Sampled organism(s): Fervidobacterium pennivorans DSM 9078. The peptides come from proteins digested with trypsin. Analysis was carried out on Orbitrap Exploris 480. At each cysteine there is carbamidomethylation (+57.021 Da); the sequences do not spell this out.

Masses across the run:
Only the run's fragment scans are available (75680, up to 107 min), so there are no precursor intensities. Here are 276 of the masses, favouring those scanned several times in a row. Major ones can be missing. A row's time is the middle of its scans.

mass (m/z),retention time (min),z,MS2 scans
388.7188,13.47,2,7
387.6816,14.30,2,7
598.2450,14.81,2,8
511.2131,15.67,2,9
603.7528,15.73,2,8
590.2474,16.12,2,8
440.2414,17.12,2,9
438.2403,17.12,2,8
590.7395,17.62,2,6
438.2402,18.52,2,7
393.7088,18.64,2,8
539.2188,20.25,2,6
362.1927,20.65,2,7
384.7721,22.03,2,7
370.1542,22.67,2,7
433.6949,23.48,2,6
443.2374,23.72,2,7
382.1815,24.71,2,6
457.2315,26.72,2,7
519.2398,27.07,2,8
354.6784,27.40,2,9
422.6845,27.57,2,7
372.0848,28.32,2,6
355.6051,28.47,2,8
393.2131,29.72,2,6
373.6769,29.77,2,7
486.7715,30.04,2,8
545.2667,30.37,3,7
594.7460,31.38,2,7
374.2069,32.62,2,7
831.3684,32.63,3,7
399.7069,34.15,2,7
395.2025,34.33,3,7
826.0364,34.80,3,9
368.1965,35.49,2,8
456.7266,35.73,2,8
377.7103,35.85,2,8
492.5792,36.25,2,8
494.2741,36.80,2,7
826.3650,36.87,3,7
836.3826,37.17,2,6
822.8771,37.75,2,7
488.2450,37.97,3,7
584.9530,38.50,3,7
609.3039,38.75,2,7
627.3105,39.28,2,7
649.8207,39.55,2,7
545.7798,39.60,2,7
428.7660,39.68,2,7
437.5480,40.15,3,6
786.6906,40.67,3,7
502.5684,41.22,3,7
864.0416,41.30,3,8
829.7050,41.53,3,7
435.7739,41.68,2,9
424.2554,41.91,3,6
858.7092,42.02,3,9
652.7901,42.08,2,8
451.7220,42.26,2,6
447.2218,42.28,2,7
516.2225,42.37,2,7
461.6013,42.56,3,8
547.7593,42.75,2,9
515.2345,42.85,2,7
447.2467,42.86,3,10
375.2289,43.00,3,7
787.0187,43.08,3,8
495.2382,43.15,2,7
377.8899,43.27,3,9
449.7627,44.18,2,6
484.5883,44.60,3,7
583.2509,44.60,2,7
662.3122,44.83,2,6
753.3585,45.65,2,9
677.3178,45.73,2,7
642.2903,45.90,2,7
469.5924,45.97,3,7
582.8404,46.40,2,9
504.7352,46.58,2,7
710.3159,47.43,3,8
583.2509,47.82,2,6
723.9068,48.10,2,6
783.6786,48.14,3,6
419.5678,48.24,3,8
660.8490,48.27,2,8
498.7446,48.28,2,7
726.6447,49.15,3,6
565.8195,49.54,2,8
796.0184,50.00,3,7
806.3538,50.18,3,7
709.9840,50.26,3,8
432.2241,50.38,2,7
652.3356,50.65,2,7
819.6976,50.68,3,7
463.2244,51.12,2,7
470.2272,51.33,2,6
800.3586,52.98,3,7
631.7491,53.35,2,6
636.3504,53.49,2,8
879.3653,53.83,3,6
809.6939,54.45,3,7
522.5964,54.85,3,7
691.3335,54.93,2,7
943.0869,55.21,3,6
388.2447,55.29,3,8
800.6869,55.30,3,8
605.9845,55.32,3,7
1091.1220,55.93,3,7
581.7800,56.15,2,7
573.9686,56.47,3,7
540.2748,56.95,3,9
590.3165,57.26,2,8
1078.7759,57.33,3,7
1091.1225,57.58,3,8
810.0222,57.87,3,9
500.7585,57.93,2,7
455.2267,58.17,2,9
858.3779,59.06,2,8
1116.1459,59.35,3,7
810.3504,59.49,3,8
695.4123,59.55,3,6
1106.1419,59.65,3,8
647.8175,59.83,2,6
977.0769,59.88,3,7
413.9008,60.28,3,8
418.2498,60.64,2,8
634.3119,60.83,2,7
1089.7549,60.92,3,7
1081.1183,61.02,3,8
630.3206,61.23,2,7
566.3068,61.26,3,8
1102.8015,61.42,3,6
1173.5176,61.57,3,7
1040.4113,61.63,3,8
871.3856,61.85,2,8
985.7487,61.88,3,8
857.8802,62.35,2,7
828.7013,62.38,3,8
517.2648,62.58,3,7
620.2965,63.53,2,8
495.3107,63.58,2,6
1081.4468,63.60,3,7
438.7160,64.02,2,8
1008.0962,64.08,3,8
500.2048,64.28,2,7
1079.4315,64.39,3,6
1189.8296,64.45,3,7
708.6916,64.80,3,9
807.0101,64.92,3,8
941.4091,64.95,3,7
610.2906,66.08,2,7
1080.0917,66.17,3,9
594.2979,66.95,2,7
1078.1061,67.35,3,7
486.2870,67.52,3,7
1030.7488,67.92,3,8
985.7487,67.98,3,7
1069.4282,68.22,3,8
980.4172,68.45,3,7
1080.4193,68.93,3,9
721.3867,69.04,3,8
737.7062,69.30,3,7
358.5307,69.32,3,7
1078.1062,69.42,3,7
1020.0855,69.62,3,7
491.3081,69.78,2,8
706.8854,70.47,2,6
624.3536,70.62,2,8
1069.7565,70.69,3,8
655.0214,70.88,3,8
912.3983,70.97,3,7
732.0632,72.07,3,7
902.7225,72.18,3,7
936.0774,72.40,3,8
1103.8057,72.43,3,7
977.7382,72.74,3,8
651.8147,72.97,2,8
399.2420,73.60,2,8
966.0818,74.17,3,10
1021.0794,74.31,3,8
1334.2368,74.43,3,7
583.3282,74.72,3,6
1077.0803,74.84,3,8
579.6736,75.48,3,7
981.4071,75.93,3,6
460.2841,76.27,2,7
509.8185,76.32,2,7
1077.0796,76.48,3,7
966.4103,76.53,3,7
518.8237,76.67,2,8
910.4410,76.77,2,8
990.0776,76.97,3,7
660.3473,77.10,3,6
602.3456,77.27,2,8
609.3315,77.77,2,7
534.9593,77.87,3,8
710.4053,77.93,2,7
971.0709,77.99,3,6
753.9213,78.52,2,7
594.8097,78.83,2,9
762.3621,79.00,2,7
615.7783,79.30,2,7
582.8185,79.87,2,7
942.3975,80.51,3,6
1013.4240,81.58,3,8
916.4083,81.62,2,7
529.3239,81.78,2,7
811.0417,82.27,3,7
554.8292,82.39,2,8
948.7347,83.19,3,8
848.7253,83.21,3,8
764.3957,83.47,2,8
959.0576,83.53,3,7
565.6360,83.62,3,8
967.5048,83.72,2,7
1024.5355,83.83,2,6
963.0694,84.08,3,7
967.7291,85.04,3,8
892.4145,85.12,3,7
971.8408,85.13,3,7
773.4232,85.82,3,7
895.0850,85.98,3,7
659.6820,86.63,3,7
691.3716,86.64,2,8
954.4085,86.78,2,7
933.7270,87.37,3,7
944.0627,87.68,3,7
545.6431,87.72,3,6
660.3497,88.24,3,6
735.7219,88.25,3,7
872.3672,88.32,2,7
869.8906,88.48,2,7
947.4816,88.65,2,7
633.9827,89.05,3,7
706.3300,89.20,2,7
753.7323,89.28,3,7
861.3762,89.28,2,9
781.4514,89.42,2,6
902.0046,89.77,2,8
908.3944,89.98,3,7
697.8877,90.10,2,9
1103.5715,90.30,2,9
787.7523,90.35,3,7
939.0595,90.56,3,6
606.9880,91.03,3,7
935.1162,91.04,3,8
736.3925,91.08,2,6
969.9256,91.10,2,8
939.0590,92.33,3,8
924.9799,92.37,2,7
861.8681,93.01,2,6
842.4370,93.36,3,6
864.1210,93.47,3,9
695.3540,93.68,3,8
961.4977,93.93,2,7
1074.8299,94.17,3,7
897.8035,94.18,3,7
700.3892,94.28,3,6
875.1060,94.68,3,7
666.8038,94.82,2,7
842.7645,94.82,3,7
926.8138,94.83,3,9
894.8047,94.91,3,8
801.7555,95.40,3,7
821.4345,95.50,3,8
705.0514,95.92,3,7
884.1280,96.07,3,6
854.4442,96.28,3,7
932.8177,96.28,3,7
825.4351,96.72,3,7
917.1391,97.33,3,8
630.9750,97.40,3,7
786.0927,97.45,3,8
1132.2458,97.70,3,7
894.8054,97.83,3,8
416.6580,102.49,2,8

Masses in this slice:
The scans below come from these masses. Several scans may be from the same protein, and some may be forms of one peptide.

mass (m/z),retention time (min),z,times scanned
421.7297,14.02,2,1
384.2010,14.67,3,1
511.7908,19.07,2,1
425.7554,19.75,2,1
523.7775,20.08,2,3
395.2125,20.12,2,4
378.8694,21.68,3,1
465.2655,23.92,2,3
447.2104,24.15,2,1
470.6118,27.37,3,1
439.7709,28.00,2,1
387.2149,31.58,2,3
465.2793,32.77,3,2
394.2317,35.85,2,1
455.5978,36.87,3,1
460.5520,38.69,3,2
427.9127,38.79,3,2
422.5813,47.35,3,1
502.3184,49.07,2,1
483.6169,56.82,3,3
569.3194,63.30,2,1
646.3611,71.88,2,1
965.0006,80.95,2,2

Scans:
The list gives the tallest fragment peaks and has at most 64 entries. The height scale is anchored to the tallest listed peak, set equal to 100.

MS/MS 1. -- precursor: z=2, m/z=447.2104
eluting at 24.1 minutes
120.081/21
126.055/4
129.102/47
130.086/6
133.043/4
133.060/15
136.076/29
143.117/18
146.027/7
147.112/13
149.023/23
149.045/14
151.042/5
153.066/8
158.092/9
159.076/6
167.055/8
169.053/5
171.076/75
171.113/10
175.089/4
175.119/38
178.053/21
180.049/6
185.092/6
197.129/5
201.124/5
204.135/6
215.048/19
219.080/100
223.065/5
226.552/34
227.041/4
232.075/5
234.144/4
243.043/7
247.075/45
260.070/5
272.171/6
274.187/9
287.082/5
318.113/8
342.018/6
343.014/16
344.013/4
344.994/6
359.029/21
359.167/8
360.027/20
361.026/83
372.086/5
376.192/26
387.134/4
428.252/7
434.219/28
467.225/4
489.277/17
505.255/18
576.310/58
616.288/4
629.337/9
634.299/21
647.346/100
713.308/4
Likeliest peptide: DMASISNR
Probability: 0.98
Explained peaks:
* 158.092 = y1-NH3
* 175.119 = y1
* 219.080 = a2
* 247.075 = b2
* 318.113 = b3
* 359.167 = y3-NH3
* 376.192 = y3
* 387.134 = b4-H2O
* 489.277 = y4
* 576.310 = y5
* 629.337 = y6-H2O
* 647.346 = y6

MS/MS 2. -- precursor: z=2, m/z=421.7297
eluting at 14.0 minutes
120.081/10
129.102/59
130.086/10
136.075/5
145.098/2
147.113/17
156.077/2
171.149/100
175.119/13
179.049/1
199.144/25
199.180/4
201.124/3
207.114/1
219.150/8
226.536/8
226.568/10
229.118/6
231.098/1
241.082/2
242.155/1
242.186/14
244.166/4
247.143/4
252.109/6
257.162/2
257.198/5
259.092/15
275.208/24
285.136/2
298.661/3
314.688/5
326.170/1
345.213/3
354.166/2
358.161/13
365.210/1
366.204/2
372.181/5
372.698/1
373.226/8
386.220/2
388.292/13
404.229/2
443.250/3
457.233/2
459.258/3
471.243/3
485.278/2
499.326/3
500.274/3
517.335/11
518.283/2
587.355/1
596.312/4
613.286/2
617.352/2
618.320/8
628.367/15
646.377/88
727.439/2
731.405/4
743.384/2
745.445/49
Likeliest peptide: VFHNPTK
Probability: 0.65
Explained peaks:
* 120.081 = imm(F)
* 129.102 = y1-H2O
* 130.086 = y1-NH3
* 147.113 = y1
* 219.150 = a2
* 247.143 = b2
* 298.661 = y5++
* 345.213 = y3
* 459.258 = y4
* 596.312 = y5
* 743.384 = y6

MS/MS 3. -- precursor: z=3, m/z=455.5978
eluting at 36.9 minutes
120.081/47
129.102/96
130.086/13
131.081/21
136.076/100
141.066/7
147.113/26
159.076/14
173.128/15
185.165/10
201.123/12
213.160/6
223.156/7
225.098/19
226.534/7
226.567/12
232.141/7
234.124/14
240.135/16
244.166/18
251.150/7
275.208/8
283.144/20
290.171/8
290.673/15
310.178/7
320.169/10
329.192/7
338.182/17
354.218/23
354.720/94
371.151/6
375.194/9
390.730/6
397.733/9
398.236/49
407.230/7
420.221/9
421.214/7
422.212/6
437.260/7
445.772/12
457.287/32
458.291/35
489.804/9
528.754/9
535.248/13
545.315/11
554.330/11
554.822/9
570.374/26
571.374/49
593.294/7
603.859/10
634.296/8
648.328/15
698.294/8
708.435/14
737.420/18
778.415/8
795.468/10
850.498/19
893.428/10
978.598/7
Likeliest peptide: GTVEKIGEYLKK
Probability: 0.99
Explained peaks:
* 129.102 = y1-H2O
* 130.086 = y1-NH3
* 131.081 = a2
* 136.076 = imm(Y)
* 141.066 = b2-H2O
* 147.113 = y1
* 159.076 = b2
* 240.135 = b3-H2O
* 275.208 = y2
* 489.804 = y8++
* 545.315 = y9-H2O++
* 554.330 = y9++
* 603.859 = y10++
* 737.420 = y6
* 850.498 = y7
* 978.598 = y8

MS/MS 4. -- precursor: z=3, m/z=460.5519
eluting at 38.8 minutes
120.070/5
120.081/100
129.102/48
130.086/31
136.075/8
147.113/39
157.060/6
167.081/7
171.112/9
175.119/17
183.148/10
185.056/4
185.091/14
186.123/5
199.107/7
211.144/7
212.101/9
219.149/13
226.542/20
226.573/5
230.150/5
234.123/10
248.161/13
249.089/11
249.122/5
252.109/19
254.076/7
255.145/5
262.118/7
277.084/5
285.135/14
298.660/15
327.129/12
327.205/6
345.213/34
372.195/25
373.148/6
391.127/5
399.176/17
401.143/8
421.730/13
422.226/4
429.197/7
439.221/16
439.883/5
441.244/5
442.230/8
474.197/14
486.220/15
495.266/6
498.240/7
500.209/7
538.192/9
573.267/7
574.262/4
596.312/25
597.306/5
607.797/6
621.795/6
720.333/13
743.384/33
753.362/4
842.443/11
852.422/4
Likeliest peptide: M[Oxidation]ENFVFHNPTK
Probability: 0.99
Explained peaks:
* 120.081 = imm(F)
* 129.102 = y1-H2O
* 130.086 = y1-NH3
* 147.113 = y1
* 171.112 = int PT-CO
* 199.107 = int PT
* 212.101 = int NP
* 230.150 = y2-H2O
* 234.123 = int NF-CO
* 248.161 = y2
* 249.089 = a2
* 252.109 = int HN
* 262.118 = int NF
* 277.084 = b2
* 285.135 = int FH
* 298.660 = y5++
* 327.129 = b3-CH4SO
* 327.205 = y3-H2O
* 345.213 = y3
* 372.195 = y6++
* 391.127 = b3
* 399.176 = int FHN
* 421.730 = y7++
* 439.221 = precursor-CH4SO+++
* 441.244 = y4-H2O
* 442.230 = y4-NH3
* 474.197 = b4-CH4SO
* 495.266 = y8++
* 538.192 = b4
* 573.267 = b5-CH4SO
* 596.312 = y5
* 607.797 = y10-H2O++
* 720.333 = b6-CH4SO
* 743.384 = y6
* 842.443 = y7

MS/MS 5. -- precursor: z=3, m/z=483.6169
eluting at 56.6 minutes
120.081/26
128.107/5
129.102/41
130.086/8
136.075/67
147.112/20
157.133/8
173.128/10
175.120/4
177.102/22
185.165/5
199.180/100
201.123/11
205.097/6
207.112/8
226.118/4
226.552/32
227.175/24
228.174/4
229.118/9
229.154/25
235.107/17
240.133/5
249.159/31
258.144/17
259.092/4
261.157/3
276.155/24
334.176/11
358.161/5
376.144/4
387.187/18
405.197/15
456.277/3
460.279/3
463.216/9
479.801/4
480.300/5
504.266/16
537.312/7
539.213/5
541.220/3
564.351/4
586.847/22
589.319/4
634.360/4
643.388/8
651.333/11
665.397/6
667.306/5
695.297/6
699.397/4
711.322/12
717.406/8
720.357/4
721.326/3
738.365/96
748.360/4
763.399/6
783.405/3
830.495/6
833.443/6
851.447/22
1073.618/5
Likeliest peptide: YIVDKLKELAEK
Probability: 0.99
Explained peaks:
* 129.102 = y1-H2O
* 130.086 = y1-NH3
* 136.075 = imm(Y)
* 147.112 = y1
* 249.159 = a2
* 258.144 = y2-H2O
* 276.155 = y2
* 456.277 = int IVDK
* 460.279 = y4
* 479.801 = y8++
* 480.300 = y8++ 13C
* 537.312 = y9++
* 586.847 = y10++
* 589.319 = y5
* 643.388 = y11++
* 699.397 = y6-H2O
* 717.406 = y6
* 830.495 = y7
* 1073.618 = y9
Looks chimeric with: LLSFVEEK (2+), giving b2 227.175, y3 405.197, y4 504.266, y5 651.333, y6 738.365, y7 851.447

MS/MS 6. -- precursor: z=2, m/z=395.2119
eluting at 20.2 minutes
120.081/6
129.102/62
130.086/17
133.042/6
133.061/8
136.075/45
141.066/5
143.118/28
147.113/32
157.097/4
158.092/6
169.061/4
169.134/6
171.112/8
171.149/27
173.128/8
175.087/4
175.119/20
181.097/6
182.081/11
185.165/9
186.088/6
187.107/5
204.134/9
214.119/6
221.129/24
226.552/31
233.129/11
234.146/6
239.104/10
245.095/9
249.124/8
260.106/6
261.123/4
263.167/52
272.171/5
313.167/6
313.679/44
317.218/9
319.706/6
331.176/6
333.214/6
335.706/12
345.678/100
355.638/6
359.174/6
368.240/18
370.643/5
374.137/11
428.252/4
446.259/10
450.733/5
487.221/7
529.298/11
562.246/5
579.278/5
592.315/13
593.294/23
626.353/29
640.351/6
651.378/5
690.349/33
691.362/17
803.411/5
Likeliest peptide: VPM[Oxidation]ELGK
Probability: 0.99
Explained peaks:
* 129.102 = y1-H2O
* 130.086 = y1-NH3
* 147.113 = y1
* 169.134 = a2
* 187.107 = y2-NH3
* 204.134 = y2
* 313.679 = y6-CH4SO++
* 317.218 = y3
* 345.678 = y6++
* 374.137 = int PM[Oxidation]E
* 428.252 = y4-H2O
* 446.259 = y4
* 487.221 = int PM[Oxidation]EL
* 529.298 = y5-CH4SO
* 593.294 = y5
* 626.353 = y6-CH4SO
* 690.349 = y6

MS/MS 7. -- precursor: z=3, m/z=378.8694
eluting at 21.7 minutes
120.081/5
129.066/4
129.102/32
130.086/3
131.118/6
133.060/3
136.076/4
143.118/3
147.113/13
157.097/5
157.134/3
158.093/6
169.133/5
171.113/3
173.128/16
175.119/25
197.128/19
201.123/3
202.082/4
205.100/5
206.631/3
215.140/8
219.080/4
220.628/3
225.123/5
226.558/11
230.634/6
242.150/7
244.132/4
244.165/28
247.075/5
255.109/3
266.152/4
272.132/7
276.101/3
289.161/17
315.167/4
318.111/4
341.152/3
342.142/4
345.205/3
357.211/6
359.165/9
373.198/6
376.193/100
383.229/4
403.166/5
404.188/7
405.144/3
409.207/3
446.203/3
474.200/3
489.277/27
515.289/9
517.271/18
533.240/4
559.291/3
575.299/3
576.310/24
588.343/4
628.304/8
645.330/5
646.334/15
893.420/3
Relative to scan 1, the neutral mass is about 241.18 Da heavier. Recurring here: scan 1's y1, y3, y4 and y5. Moved by the same mass: that scan's b3 to 559.291 (b5 here).
Likeliest peptide: IKDMASISNR
Probability: 0.98
Explained peaks:
* 158.093 = y1-NH3
* 173.128 = int SI-CO
* 175.119 = y1
* 201.123 = int SI
* 202.082 = int SN
* 219.080 = int DM-CO
* 247.075 = int DM
* 272.132 = y2-NH3
* 289.161 = y2
* 315.167 = int ISN
* 318.111 = int DMA
* 357.211 = b3
* 359.165 = y3-NH3
* 373.198 = precursor-NH3+++
* 376.193 = y3
* 405.144 = int DMAS
* 446.203 = int KDMA
* 489.277 = y4
* 559.291 = b5
* 576.310 = y5
* 893.420 = y8

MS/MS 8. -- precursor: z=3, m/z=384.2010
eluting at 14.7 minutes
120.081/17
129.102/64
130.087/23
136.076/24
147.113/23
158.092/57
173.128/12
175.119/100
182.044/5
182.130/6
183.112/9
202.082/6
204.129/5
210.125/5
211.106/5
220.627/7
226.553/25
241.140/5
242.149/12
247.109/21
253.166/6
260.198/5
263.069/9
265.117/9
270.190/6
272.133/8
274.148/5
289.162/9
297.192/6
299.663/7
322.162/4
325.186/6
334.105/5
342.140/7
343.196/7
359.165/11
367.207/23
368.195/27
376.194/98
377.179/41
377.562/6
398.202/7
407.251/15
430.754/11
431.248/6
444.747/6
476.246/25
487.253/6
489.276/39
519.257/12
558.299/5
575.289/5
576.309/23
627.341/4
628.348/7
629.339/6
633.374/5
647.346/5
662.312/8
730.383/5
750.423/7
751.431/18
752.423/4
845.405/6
Against scan 7, the neutral mass is about 15.99 Da heavier. Shared peaks include scan 7's y1, y2, y3, y4 and y5. Moved by the same mass: scan 7's b5 to 575.289.
Likeliest peptide: IKDM[Oxidation]ASISNR
Probability: 0.99
Explained peaks:
* 158.092 = y1-NH3
* 175.119 = y1
* 202.082 = int SN
* 263.069 = int DM[Oxidation]
* 272.133 = y2-NH3
* 289.162 = y2
* 334.105 = int DM[Oxidation]A
* 359.165 = y3-NH3
* 376.194 = y3
* 487.253 = y9-CH4SO++
* 489.276 = y4
* 519.257 = y9++
* 558.299 = y5-H2O
* 575.289 = b5
* 576.309 = y5
* 629.339 = y6-H2O
* 647.346 = y6
* 662.312 = b6
* 730.383 = y7-CH4SO
* 845.405 = b8-NH3

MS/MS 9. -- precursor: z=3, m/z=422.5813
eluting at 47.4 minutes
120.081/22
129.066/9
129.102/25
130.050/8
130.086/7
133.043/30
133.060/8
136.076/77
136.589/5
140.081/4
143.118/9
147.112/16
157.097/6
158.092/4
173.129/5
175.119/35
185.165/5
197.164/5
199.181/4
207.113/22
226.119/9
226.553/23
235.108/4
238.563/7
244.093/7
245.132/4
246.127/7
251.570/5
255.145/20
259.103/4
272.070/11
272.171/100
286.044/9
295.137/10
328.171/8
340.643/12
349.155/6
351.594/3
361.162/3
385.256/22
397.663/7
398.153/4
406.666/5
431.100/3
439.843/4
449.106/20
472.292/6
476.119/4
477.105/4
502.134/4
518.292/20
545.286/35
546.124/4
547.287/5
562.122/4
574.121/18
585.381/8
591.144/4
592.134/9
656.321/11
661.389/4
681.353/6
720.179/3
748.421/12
Likeliest peptide: KVLMLYGGGSIK
Probability: 0.90
Explained peaks:
* 129.102 = y1-H2O
* 130.086 = y1-NH3
* 136.076 = imm(Y)
* 147.112 = y1
* 472.292 = b4
* 518.292 = y6
* 585.381 = b5
* 681.353 = y7

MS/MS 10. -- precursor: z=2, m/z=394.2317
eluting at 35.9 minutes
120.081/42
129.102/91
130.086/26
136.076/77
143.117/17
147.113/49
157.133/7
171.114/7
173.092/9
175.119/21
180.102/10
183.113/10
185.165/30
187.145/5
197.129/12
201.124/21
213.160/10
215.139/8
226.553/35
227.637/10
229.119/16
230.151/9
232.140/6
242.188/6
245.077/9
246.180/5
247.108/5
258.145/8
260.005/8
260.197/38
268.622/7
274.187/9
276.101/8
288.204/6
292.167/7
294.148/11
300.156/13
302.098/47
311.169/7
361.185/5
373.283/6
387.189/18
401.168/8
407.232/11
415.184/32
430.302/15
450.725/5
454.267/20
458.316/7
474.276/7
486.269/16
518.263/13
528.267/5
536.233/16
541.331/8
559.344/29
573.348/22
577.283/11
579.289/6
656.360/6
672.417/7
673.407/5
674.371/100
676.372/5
Likeliest peptide: IDEGIIK
Probability: 0.99
Explained peaks:
* 129.102 = y1-H2O
* 130.086 = y1-NH3
* 147.113 = y1
* 201.124 = a2
* 229.119 = b2
* 242.188 = y2-H2O
* 260.197 = y2
* 300.156 = int EGI
* 302.098 = int DEG
* 373.283 = y3
* 387.189 = a4
* 415.184 = b4
* 430.302 = y4
* 528.267 = b5
* 541.331 = y5-H2O
* 559.344 = y5
* 656.360 = y6-H2O
* 674.371 = y6

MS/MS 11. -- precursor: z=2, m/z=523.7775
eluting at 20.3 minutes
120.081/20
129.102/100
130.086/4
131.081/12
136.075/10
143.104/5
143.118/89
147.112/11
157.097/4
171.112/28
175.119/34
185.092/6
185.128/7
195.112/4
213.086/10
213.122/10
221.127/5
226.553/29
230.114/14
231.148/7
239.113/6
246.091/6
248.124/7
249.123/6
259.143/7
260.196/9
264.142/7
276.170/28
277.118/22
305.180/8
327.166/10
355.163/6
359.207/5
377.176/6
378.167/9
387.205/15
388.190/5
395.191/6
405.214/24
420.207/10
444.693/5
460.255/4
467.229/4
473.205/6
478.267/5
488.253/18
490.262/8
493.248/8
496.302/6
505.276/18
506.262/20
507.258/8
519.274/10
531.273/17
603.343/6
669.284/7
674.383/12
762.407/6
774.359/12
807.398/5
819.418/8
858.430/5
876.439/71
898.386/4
Likeliest peptide: AVGGGSVVDSAK
Probability: 0.99
Explained peaks:
* 129.102 = y1-H2O
* 130.086 = y1-NH3
* 143.118 = a2
* 147.112 = y1
* 171.112 = b2
* 305.180 = y3
* 420.207 = y4
* 488.253 = y11++
* 519.274 = y5
* 819.418 = y9
* 858.430 = y10-H2O
* 876.439 = y10

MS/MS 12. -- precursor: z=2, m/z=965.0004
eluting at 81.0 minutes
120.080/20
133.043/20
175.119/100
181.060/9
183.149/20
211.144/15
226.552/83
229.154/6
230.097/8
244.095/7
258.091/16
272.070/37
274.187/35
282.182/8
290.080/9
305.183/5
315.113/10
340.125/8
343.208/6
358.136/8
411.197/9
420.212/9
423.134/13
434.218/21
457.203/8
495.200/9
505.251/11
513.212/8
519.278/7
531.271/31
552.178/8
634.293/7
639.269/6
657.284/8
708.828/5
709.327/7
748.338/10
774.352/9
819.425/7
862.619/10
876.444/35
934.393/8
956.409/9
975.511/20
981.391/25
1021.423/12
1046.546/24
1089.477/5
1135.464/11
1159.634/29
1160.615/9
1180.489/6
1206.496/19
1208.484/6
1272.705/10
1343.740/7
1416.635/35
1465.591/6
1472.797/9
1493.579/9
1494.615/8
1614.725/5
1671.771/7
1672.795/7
Compared with scan 11, the neutral mass is about 882.45 Da heavier. The peaks in common include scan 11's y3, y4, y5, y9 and y10.
Likeliest peptide: ENNVEAILAVGGGSVVDSAK
Probability: 0.99
Explained peaks:
* 244.095 = b2
* 305.183 = y3
* 340.125 = b3-H2O
* 358.136 = b3
* 420.212 = y4
* 457.203 = b4
* 519.278 = y5
* 639.269 = b6-H2O
* 657.284 = b6
* 819.425 = y9
* 876.444 = y10
* 975.511 = y11
* 1046.546 = y12
* 1159.634 = y13
* 1272.705 = y14
* 1472.797 = y16

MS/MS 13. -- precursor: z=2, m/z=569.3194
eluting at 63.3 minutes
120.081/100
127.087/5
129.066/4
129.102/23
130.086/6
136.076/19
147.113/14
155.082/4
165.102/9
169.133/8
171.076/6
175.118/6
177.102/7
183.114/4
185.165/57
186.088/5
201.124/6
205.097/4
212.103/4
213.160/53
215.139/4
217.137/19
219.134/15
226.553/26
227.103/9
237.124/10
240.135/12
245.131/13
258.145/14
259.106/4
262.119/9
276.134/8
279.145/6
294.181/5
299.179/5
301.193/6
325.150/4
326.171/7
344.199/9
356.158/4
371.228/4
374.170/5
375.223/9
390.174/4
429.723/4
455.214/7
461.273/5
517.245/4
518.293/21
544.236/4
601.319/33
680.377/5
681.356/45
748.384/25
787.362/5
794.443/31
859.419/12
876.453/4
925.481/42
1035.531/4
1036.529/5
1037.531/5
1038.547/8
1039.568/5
Compared with scan 9, the neutral mass is about 128.10 Da lighter. Shared peaks include that scan's y1, y6 and y7. Shifted by that mass: that scan's b4 to 344.199 (b3 here).
Likeliest peptide: VLMLYGGGSIK
Probability: 0.99
Explained peaks:
* 129.102 = y1-H2O
* 130.086 = y1-NH3
* 136.076 = imm(Y)
* 147.113 = y1
* 185.165 = a2
* 213.160 = b2
* 240.135 = int GSI-H2O
* 258.145 = int GSI
* 259.106 = int GGGS
* 344.199 = b3
* 461.273 = y5
* 518.293 = y6
* 681.356 = y7
* 794.443 = y8
* 925.481 = y9

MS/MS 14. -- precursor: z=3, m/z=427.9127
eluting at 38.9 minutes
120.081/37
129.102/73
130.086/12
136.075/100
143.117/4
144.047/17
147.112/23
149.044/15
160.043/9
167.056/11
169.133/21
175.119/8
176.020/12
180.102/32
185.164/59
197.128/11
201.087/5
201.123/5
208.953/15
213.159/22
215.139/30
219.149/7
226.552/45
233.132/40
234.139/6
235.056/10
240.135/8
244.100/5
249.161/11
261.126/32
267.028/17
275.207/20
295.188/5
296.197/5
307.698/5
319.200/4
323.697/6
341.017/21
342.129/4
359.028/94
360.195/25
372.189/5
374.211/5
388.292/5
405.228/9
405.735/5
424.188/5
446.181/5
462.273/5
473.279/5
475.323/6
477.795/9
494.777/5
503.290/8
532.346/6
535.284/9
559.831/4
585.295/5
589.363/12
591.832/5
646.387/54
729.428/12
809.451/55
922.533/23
Likeliest peptide: VLM[Oxidation]LYGGGSIKK
Probability: 0.99
Explained peaks:
* 129.102 = y1-H2O
* 130.086 = y1-NH3
* 136.075 = imm(Y)
* 147.112 = y1
* 185.164 = a2
* 213.159 = b2
* 275.207 = y2
* 295.188 = y6++
* 296.197 = b3-CH4SO
* 323.697 = y7++
* 360.195 = b3
* 374.211 = int LM[Oxidation]L
* 388.292 = y3
* 405.228 = y8++
* 424.188 = int M[Oxidation]LY
* 473.279 = b4
* 475.323 = y4
* 503.290 = y10-CH4SO++
* 532.346 = y5
* 535.284 = y10++
* 559.831 = y11-CH4SO++
* 589.363 = y6
* 591.832 = y11++
* 646.387 = y7
* 809.451 = y8
* 922.533 = y9

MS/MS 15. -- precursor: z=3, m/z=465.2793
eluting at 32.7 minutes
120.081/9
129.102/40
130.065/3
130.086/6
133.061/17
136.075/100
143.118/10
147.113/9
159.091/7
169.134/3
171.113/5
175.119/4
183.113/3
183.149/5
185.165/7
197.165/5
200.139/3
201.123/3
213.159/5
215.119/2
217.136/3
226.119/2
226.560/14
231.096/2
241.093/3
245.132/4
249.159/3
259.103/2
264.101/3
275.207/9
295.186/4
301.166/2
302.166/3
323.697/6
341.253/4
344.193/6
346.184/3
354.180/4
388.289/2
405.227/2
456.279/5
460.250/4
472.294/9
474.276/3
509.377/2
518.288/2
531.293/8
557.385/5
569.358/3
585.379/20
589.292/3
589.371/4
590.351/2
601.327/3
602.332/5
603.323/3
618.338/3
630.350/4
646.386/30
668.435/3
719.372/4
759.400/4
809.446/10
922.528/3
Against scan 9, this peptide measures about 128.09 Da heavier. Recurring here: scan 9's b4, b5 and y1. Shifted by that mass: scan 9's y6 to 646.386 (y7 here), y7 to 809.446 (y8 here).
Likeliest peptide: KVLMLYGGGSIKK
Probability: 0.99
Explained peaks:
* 129.102 = y1-H2O
* 130.086 = y1-NH3
* 136.075 = imm(Y)
* 147.113 = y1
* 183.113 = int SI-H2O
* 185.165 = int VL-CO
* 201.123 = int SI
* 213.159 = int VL
* 217.136 = int LM-CO
* 245.132 = int LM
* 259.103 = int GGGS
* 275.207 = y2
* 295.186 = y6++
* 323.697 = y7++
* 341.253 = b3
* 388.289 = y3
* 405.227 = y8++
* 460.250 = b9++
* 472.294 = b4
* 518.288 = y10-H2O++
* 557.385 = a5
* 585.379 = b5
* 589.371 = y6
* 646.386 = y7
* 809.446 = y8
* 922.528 = y9

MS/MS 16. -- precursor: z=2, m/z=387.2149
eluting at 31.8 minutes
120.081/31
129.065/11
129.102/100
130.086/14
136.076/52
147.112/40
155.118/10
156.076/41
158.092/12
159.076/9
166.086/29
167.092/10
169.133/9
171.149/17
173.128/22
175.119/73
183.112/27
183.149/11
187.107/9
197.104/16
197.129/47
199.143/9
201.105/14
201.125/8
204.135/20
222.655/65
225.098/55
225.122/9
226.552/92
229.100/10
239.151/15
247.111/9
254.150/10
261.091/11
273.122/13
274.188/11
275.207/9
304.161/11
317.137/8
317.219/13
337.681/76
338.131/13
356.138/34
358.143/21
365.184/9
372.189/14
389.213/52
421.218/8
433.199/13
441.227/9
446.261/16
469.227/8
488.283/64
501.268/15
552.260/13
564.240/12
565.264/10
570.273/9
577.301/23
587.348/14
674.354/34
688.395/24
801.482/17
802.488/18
Relative to scan 6, the neutral mass is about 15.99 Da lighter. Recurring here: scan 6's y1, y2, y3 and y4. Shifted by that mass, divided by the ion's charge: that scan's y5 to 577.301, y6 to 674.354, y6++ to 337.681.
Likeliest peptide: VPMELGK
Probability: 0.99
Explained peaks:
* 129.102 = y1-H2O
* 130.086 = y1-NH3
* 147.112 = y1
* 169.133 = a2
* 187.107 = y2-NH3
* 197.129 = b2
* 204.135 = y2
* 317.219 = y3
* 337.681 = y6++
* 358.143 = int PME
* 446.261 = y4
* 577.301 = y5
* 674.354 = y6

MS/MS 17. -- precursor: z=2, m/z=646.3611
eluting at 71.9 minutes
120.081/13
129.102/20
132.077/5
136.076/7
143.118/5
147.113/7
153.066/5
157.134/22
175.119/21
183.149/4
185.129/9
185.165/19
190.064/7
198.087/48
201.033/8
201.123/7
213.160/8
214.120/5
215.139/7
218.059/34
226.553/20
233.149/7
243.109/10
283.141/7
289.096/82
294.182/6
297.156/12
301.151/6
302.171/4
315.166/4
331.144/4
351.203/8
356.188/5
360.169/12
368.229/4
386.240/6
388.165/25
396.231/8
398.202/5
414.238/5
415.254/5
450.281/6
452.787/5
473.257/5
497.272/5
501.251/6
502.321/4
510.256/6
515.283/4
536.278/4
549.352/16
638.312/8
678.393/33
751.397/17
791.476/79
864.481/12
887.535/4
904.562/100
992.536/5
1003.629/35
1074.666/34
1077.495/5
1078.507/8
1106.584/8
Likeliest peptide: GCAVIIEVFKR
Probability: 0.99
Explained peaks:
* 120.081 = imm(F)
* 175.119 = y1
* 185.165 = int VI-CO
* 190.064 = a2
* 213.160 = int VI
* 218.059 = b2
* 289.096 = b3
* 331.144 = int CAV
* 360.169 = a4
* 388.165 = b4
* 450.281 = y3
* 452.787 = y7++
* 473.257 = a5
* 501.251 = b5
* 502.321 = y8++
* 549.352 = y4
* 678.393 = y5
* 791.476 = y6
* 887.535 = y7-NH3
* 904.562 = y7
* 1003.629 = y8
* 1074.666 = y9

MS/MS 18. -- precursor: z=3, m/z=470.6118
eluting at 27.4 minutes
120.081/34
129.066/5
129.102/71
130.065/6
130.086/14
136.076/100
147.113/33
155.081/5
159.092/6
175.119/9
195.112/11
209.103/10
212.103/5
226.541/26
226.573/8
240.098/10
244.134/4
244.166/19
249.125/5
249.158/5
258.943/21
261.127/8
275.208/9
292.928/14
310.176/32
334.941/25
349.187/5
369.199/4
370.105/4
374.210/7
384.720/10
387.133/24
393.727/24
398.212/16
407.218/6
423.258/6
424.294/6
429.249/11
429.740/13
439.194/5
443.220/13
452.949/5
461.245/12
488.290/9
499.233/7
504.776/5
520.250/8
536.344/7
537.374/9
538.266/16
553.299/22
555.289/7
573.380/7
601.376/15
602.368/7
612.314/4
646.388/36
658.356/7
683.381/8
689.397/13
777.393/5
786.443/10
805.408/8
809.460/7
Compared with scan 15, the neutral mass is about 16.00 Da heavier. Recurring here: scan 15's y1, y2, y7 and y8. Shifted by that mass: scan 15's b4 to 488.290, b5 to 601.376.
Likeliest peptide: KVLM[Oxidation]LYGGGSIKK
Probability: 0.90
Explained peaks:
* 129.102 = y1-H2O
* 130.086 = y1-NH3
* 136.076 = imm(Y)
* 147.113 = y1
* 275.208 = y2
* 374.210 = b6-NH3++
* 424.294 = b4-CH4SO
* 488.290 = b4
* 537.374 = b5-CH4SO
* 573.380 = a5
* 601.376 = b5
* 646.388 = y7
* 809.460 = y8

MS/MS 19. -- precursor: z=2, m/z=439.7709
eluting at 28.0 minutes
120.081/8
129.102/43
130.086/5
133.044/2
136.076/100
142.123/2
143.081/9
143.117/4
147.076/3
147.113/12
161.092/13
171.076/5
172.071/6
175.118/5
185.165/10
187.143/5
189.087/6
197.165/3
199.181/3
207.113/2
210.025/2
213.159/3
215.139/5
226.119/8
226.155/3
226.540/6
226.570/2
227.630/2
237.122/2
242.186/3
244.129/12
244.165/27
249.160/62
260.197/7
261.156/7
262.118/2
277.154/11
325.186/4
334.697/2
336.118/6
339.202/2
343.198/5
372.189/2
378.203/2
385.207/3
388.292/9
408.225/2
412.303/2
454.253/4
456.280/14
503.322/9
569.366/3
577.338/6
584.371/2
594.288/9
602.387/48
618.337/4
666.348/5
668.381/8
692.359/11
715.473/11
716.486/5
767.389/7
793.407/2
Against scan 5, this peptide measures about 570.30 Da lighter. Recurring here: that scan's y1. Moved by the same mass: scan 5's y7 to 260.197 (y2 here), y9 to 503.322 (y4 here).
Likeliest peptide: YIVDKLK
Probability: 0.99
Explained peaks:
* 129.102 = y1-H2O
* 130.086 = y1-NH3
* 136.076 = imm(Y)
* 147.113 = y1
* 185.165 = int IV-CO
* 213.159 = int IV
* 242.186 = y2-H2O
* 244.129 = int DK
* 249.160 = a2
* 260.197 = y2
* 277.154 = b2
* 343.198 = int VDK
* 388.292 = y3
* 456.280 = int IVDK
* 503.322 = y4
* 584.371 = y5-H2O
* 602.387 = y5
* 715.473 = y6

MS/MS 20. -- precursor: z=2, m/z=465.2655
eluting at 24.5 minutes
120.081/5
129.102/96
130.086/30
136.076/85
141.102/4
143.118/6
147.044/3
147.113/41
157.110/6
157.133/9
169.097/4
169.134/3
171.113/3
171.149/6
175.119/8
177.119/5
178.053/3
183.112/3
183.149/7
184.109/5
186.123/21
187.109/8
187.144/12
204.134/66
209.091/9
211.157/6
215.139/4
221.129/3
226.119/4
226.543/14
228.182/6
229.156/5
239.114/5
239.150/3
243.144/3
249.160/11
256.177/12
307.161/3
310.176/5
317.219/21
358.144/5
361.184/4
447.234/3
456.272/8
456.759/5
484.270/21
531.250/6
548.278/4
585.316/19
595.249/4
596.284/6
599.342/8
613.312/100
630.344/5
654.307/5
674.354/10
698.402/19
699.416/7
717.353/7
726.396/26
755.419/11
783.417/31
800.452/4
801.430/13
Compared with scan 16, this peptide measures about 156.10 Da heavier. Shared peaks include scan 16's y1, y2, y3 and y6.
Likeliest peptide: RVPMELGK
Probability: 0.99
Explained peaks:
* 129.102 = y1-H2O
* 130.086 = y1-NH3
* 143.118 = int LG-CO
* 147.113 = y1
* 171.113 = int LG
* 186.123 = y2-H2O
* 187.109 = y2-NH3
* 204.134 = y2
* 228.182 = a2
* 239.150 = b2-NH3
* 256.177 = b2
* 307.161 = b5++
* 317.219 = y3
* 358.144 = int PME
* 456.272 = a4
* 484.270 = b4
* 585.316 = a5
* 596.284 = b5-NH3
* 613.312 = b5
* 674.354 = y6
* 698.402 = a6
* 726.396 = b6
* 755.419 = y7-H2O
* 783.417 = b7

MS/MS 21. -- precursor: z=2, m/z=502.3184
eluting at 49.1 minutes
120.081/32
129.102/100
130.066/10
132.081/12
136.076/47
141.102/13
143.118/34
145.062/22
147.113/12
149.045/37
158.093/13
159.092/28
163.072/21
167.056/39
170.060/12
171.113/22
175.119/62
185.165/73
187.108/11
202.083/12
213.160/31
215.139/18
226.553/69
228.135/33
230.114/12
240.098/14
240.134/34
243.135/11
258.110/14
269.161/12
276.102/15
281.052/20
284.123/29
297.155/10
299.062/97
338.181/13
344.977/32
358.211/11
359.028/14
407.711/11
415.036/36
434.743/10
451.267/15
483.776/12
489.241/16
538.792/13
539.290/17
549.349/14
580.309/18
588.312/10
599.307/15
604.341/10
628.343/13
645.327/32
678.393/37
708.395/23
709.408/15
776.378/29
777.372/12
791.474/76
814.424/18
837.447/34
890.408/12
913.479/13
Against scan 17, the neutral mass is about 288.09 Da lighter. Recurring here: that scan's y1, y4, y5 and y6. Shifted by that mass: that scan's b5 to 213.160 (b2 here).
Likeliest peptide: VIIEVFKR
Probability: 0.95
Explained peaks:
* 120.081 = imm(F)
* 158.093 = y1-NH3
* 175.119 = y1
* 185.165 = a2
* 213.160 = b2
* 549.349 = y4
* 678.393 = y5
* 791.474 = y6

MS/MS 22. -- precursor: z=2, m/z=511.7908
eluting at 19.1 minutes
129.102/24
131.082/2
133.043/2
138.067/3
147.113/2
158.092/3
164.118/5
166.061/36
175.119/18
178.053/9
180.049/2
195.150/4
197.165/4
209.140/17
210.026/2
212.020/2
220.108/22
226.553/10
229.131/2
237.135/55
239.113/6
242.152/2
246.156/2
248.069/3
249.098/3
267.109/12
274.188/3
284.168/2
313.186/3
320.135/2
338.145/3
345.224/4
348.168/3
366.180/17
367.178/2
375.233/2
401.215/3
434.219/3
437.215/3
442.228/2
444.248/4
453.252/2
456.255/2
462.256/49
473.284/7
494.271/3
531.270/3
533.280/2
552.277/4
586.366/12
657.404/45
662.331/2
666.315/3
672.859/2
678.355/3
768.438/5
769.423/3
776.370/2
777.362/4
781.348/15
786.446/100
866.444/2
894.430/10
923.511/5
Likeliest peptide: VHEAIQVAR
Probability: 0.99
Explained peaks:
* 158.092 = y1-NH3
* 175.119 = y1
* 209.140 = a2
* 229.131 = y2-NH3
* 237.135 = b2
* 239.113 = int HE-CO
* 242.152 = int IQ
* 246.156 = y2
* 249.098 = int HE-H2O
* 267.109 = int HE
* 313.186 = int AIQ
* 320.135 = int HEA-H2O
* 338.145 = int HEA
* 345.224 = y3
* 348.168 = b3-H2O
* 366.180 = b3
* 437.215 = b4
* 442.228 = int EAIQ
* 453.252 = y8-H2O++
* 456.255 = y4-NH3
* 462.256 = y8++
* 473.284 = y4
* 586.366 = y5
* 657.404 = y6
* 678.355 = b6
* 768.438 = y7-H2O
* 769.423 = y7-NH3
* 786.446 = y7
* 923.511 = y8

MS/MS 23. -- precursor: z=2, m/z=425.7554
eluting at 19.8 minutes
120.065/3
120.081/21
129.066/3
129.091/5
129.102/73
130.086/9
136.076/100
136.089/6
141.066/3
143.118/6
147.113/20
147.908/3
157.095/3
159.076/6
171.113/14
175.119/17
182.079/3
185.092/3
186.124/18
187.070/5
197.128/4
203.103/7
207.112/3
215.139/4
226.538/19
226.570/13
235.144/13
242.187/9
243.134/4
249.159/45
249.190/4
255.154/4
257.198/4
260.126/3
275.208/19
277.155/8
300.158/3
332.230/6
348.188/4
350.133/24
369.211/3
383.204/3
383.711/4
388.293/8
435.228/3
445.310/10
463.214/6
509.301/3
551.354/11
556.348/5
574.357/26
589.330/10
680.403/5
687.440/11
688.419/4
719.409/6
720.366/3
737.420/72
Compared with scan 3, the neutral mass is about 514.28 Da lighter. Recurring here: scan 3's y1, y2 and y6.
Likeliest peptide: IGEYLKK
Probability: 0.98
Explained peaks:
* 129.102 = y1-H2O
* 130.086 = y1-NH3
* 136.076 = imm(Y)
* 143.118 = a2
* 147.113 = y1
* 171.113 = b2
* 257.198 = y2-H2O
* 275.208 = y2
* 300.158 = b3
* 350.133 = int GEY
* 369.211 = y6++
* 388.293 = y3
* 463.214 = b4
* 551.354 = y4
* 680.403 = y5
* 719.409 = y6-H2O
* 737.420 = y6

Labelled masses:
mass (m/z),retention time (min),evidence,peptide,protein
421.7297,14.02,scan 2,VFHNPTK (uncertain),"Fe-dependent oxidoreductase, alcohol dehydrogenase (H9UER4), if the peptide is right"
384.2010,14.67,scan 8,IKDM[Oxidation]ASISNR,Peptidase family protein (H9UEP2)
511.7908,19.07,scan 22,VHEAIQVAR,"Fe-dependent oxidoreductase, alcohol dehydrogenase (H9UER4)"
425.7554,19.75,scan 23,IGEYLKK,"Fe-dependent oxidoreductase, alcohol dehydrogenase (H9UER4)"
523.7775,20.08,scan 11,AVGGGSVVDSAK,"Fe-dependent oxidoreductase, alcohol dehydrogenase (H9UER4)"
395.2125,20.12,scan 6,VPM[Oxidation]ELGK,Peptidase family protein (H9UEP2)
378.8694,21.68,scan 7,IKDMASISNR,Peptidase family protein (H9UEP2)
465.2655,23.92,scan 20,RVPMELGK,Peptidase family protein (H9UEP2)
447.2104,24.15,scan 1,DMASISNR,Peptidase family protein (H9UEP2)
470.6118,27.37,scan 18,KVLM[Oxidation]LYGGGSIKK,"Fe-dependent oxidoreductase, alcohol dehydrogenase (H9UER4)"
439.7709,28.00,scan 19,YIVDKLK,Peptidase family protein (H9UEP2)
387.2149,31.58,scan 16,VPMELGK,Peptidase family protein (H9UEP2)
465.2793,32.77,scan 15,KVLMLYGGGSIKK,"Fe-dependent oxidoreductase, alcohol dehydrogenase (H9UER4)"
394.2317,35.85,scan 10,IDEGIIK,"Fe-dependent oxidoreductase, alcohol dehydrogenase (H9UER4)"
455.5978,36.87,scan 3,GTVEKIGEYLKK,"Fe-dependent oxidoreductase, alcohol dehydrogenase (H9UER4)"
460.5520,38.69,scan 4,M[Oxidation]ENFVFHNPTK,"Fe-dependent oxidoreductase, alcohol dehydrogenase (H9UER4)"
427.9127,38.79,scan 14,VLM[Oxidation]LYGGGSIKK,"Fe-dependent oxidoreductase, alcohol dehydrogenase (H9UER4)"
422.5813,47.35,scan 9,KVLMLYGGGSIK,"Fe-dependent oxidoreductase, alcohol dehydrogenase (H9UER4)"
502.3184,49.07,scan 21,VIIEVFKR,Peptidase family protein (H9UEP2)
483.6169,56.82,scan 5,YIVDKLKELAEK,Peptidase family protein (H9UEP2)
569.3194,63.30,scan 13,VLMLYGGGSIK,"Fe-dependent oxidoreductase, alcohol dehydrogenase (H9UER4)"
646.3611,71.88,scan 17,GCAVIIEVFKR,Peptidase family protein (H9UEP2)
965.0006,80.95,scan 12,ENNVEAILAVGGGSVVDSAK,"Fe-dependent oxidoreductase, alcohol dehydrogenase (H9UER4)"

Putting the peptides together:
- Scans 1, 5, 6, 7, 8, 16, 17, 19, 20 and 21: 8 peptides of Peptidase family protein (Ferpe_1936, H9UEP2). These scans cover residues 173-183, 235-242 and 248-269 of its 335 residues.
- Scans 3, 4, 9, 10, 11, 12, 13, 14, 15, 18, 22 and 23: 11 peptides of Fe-dependent oxidoreductase, alcohol dehydrogenase (Ferpe_1959, H9UER4). These scans cover residues 1-11, 17-28, 33-45, 78-106 and 216-222 of its 385 residues. Scan 2 may belong here too.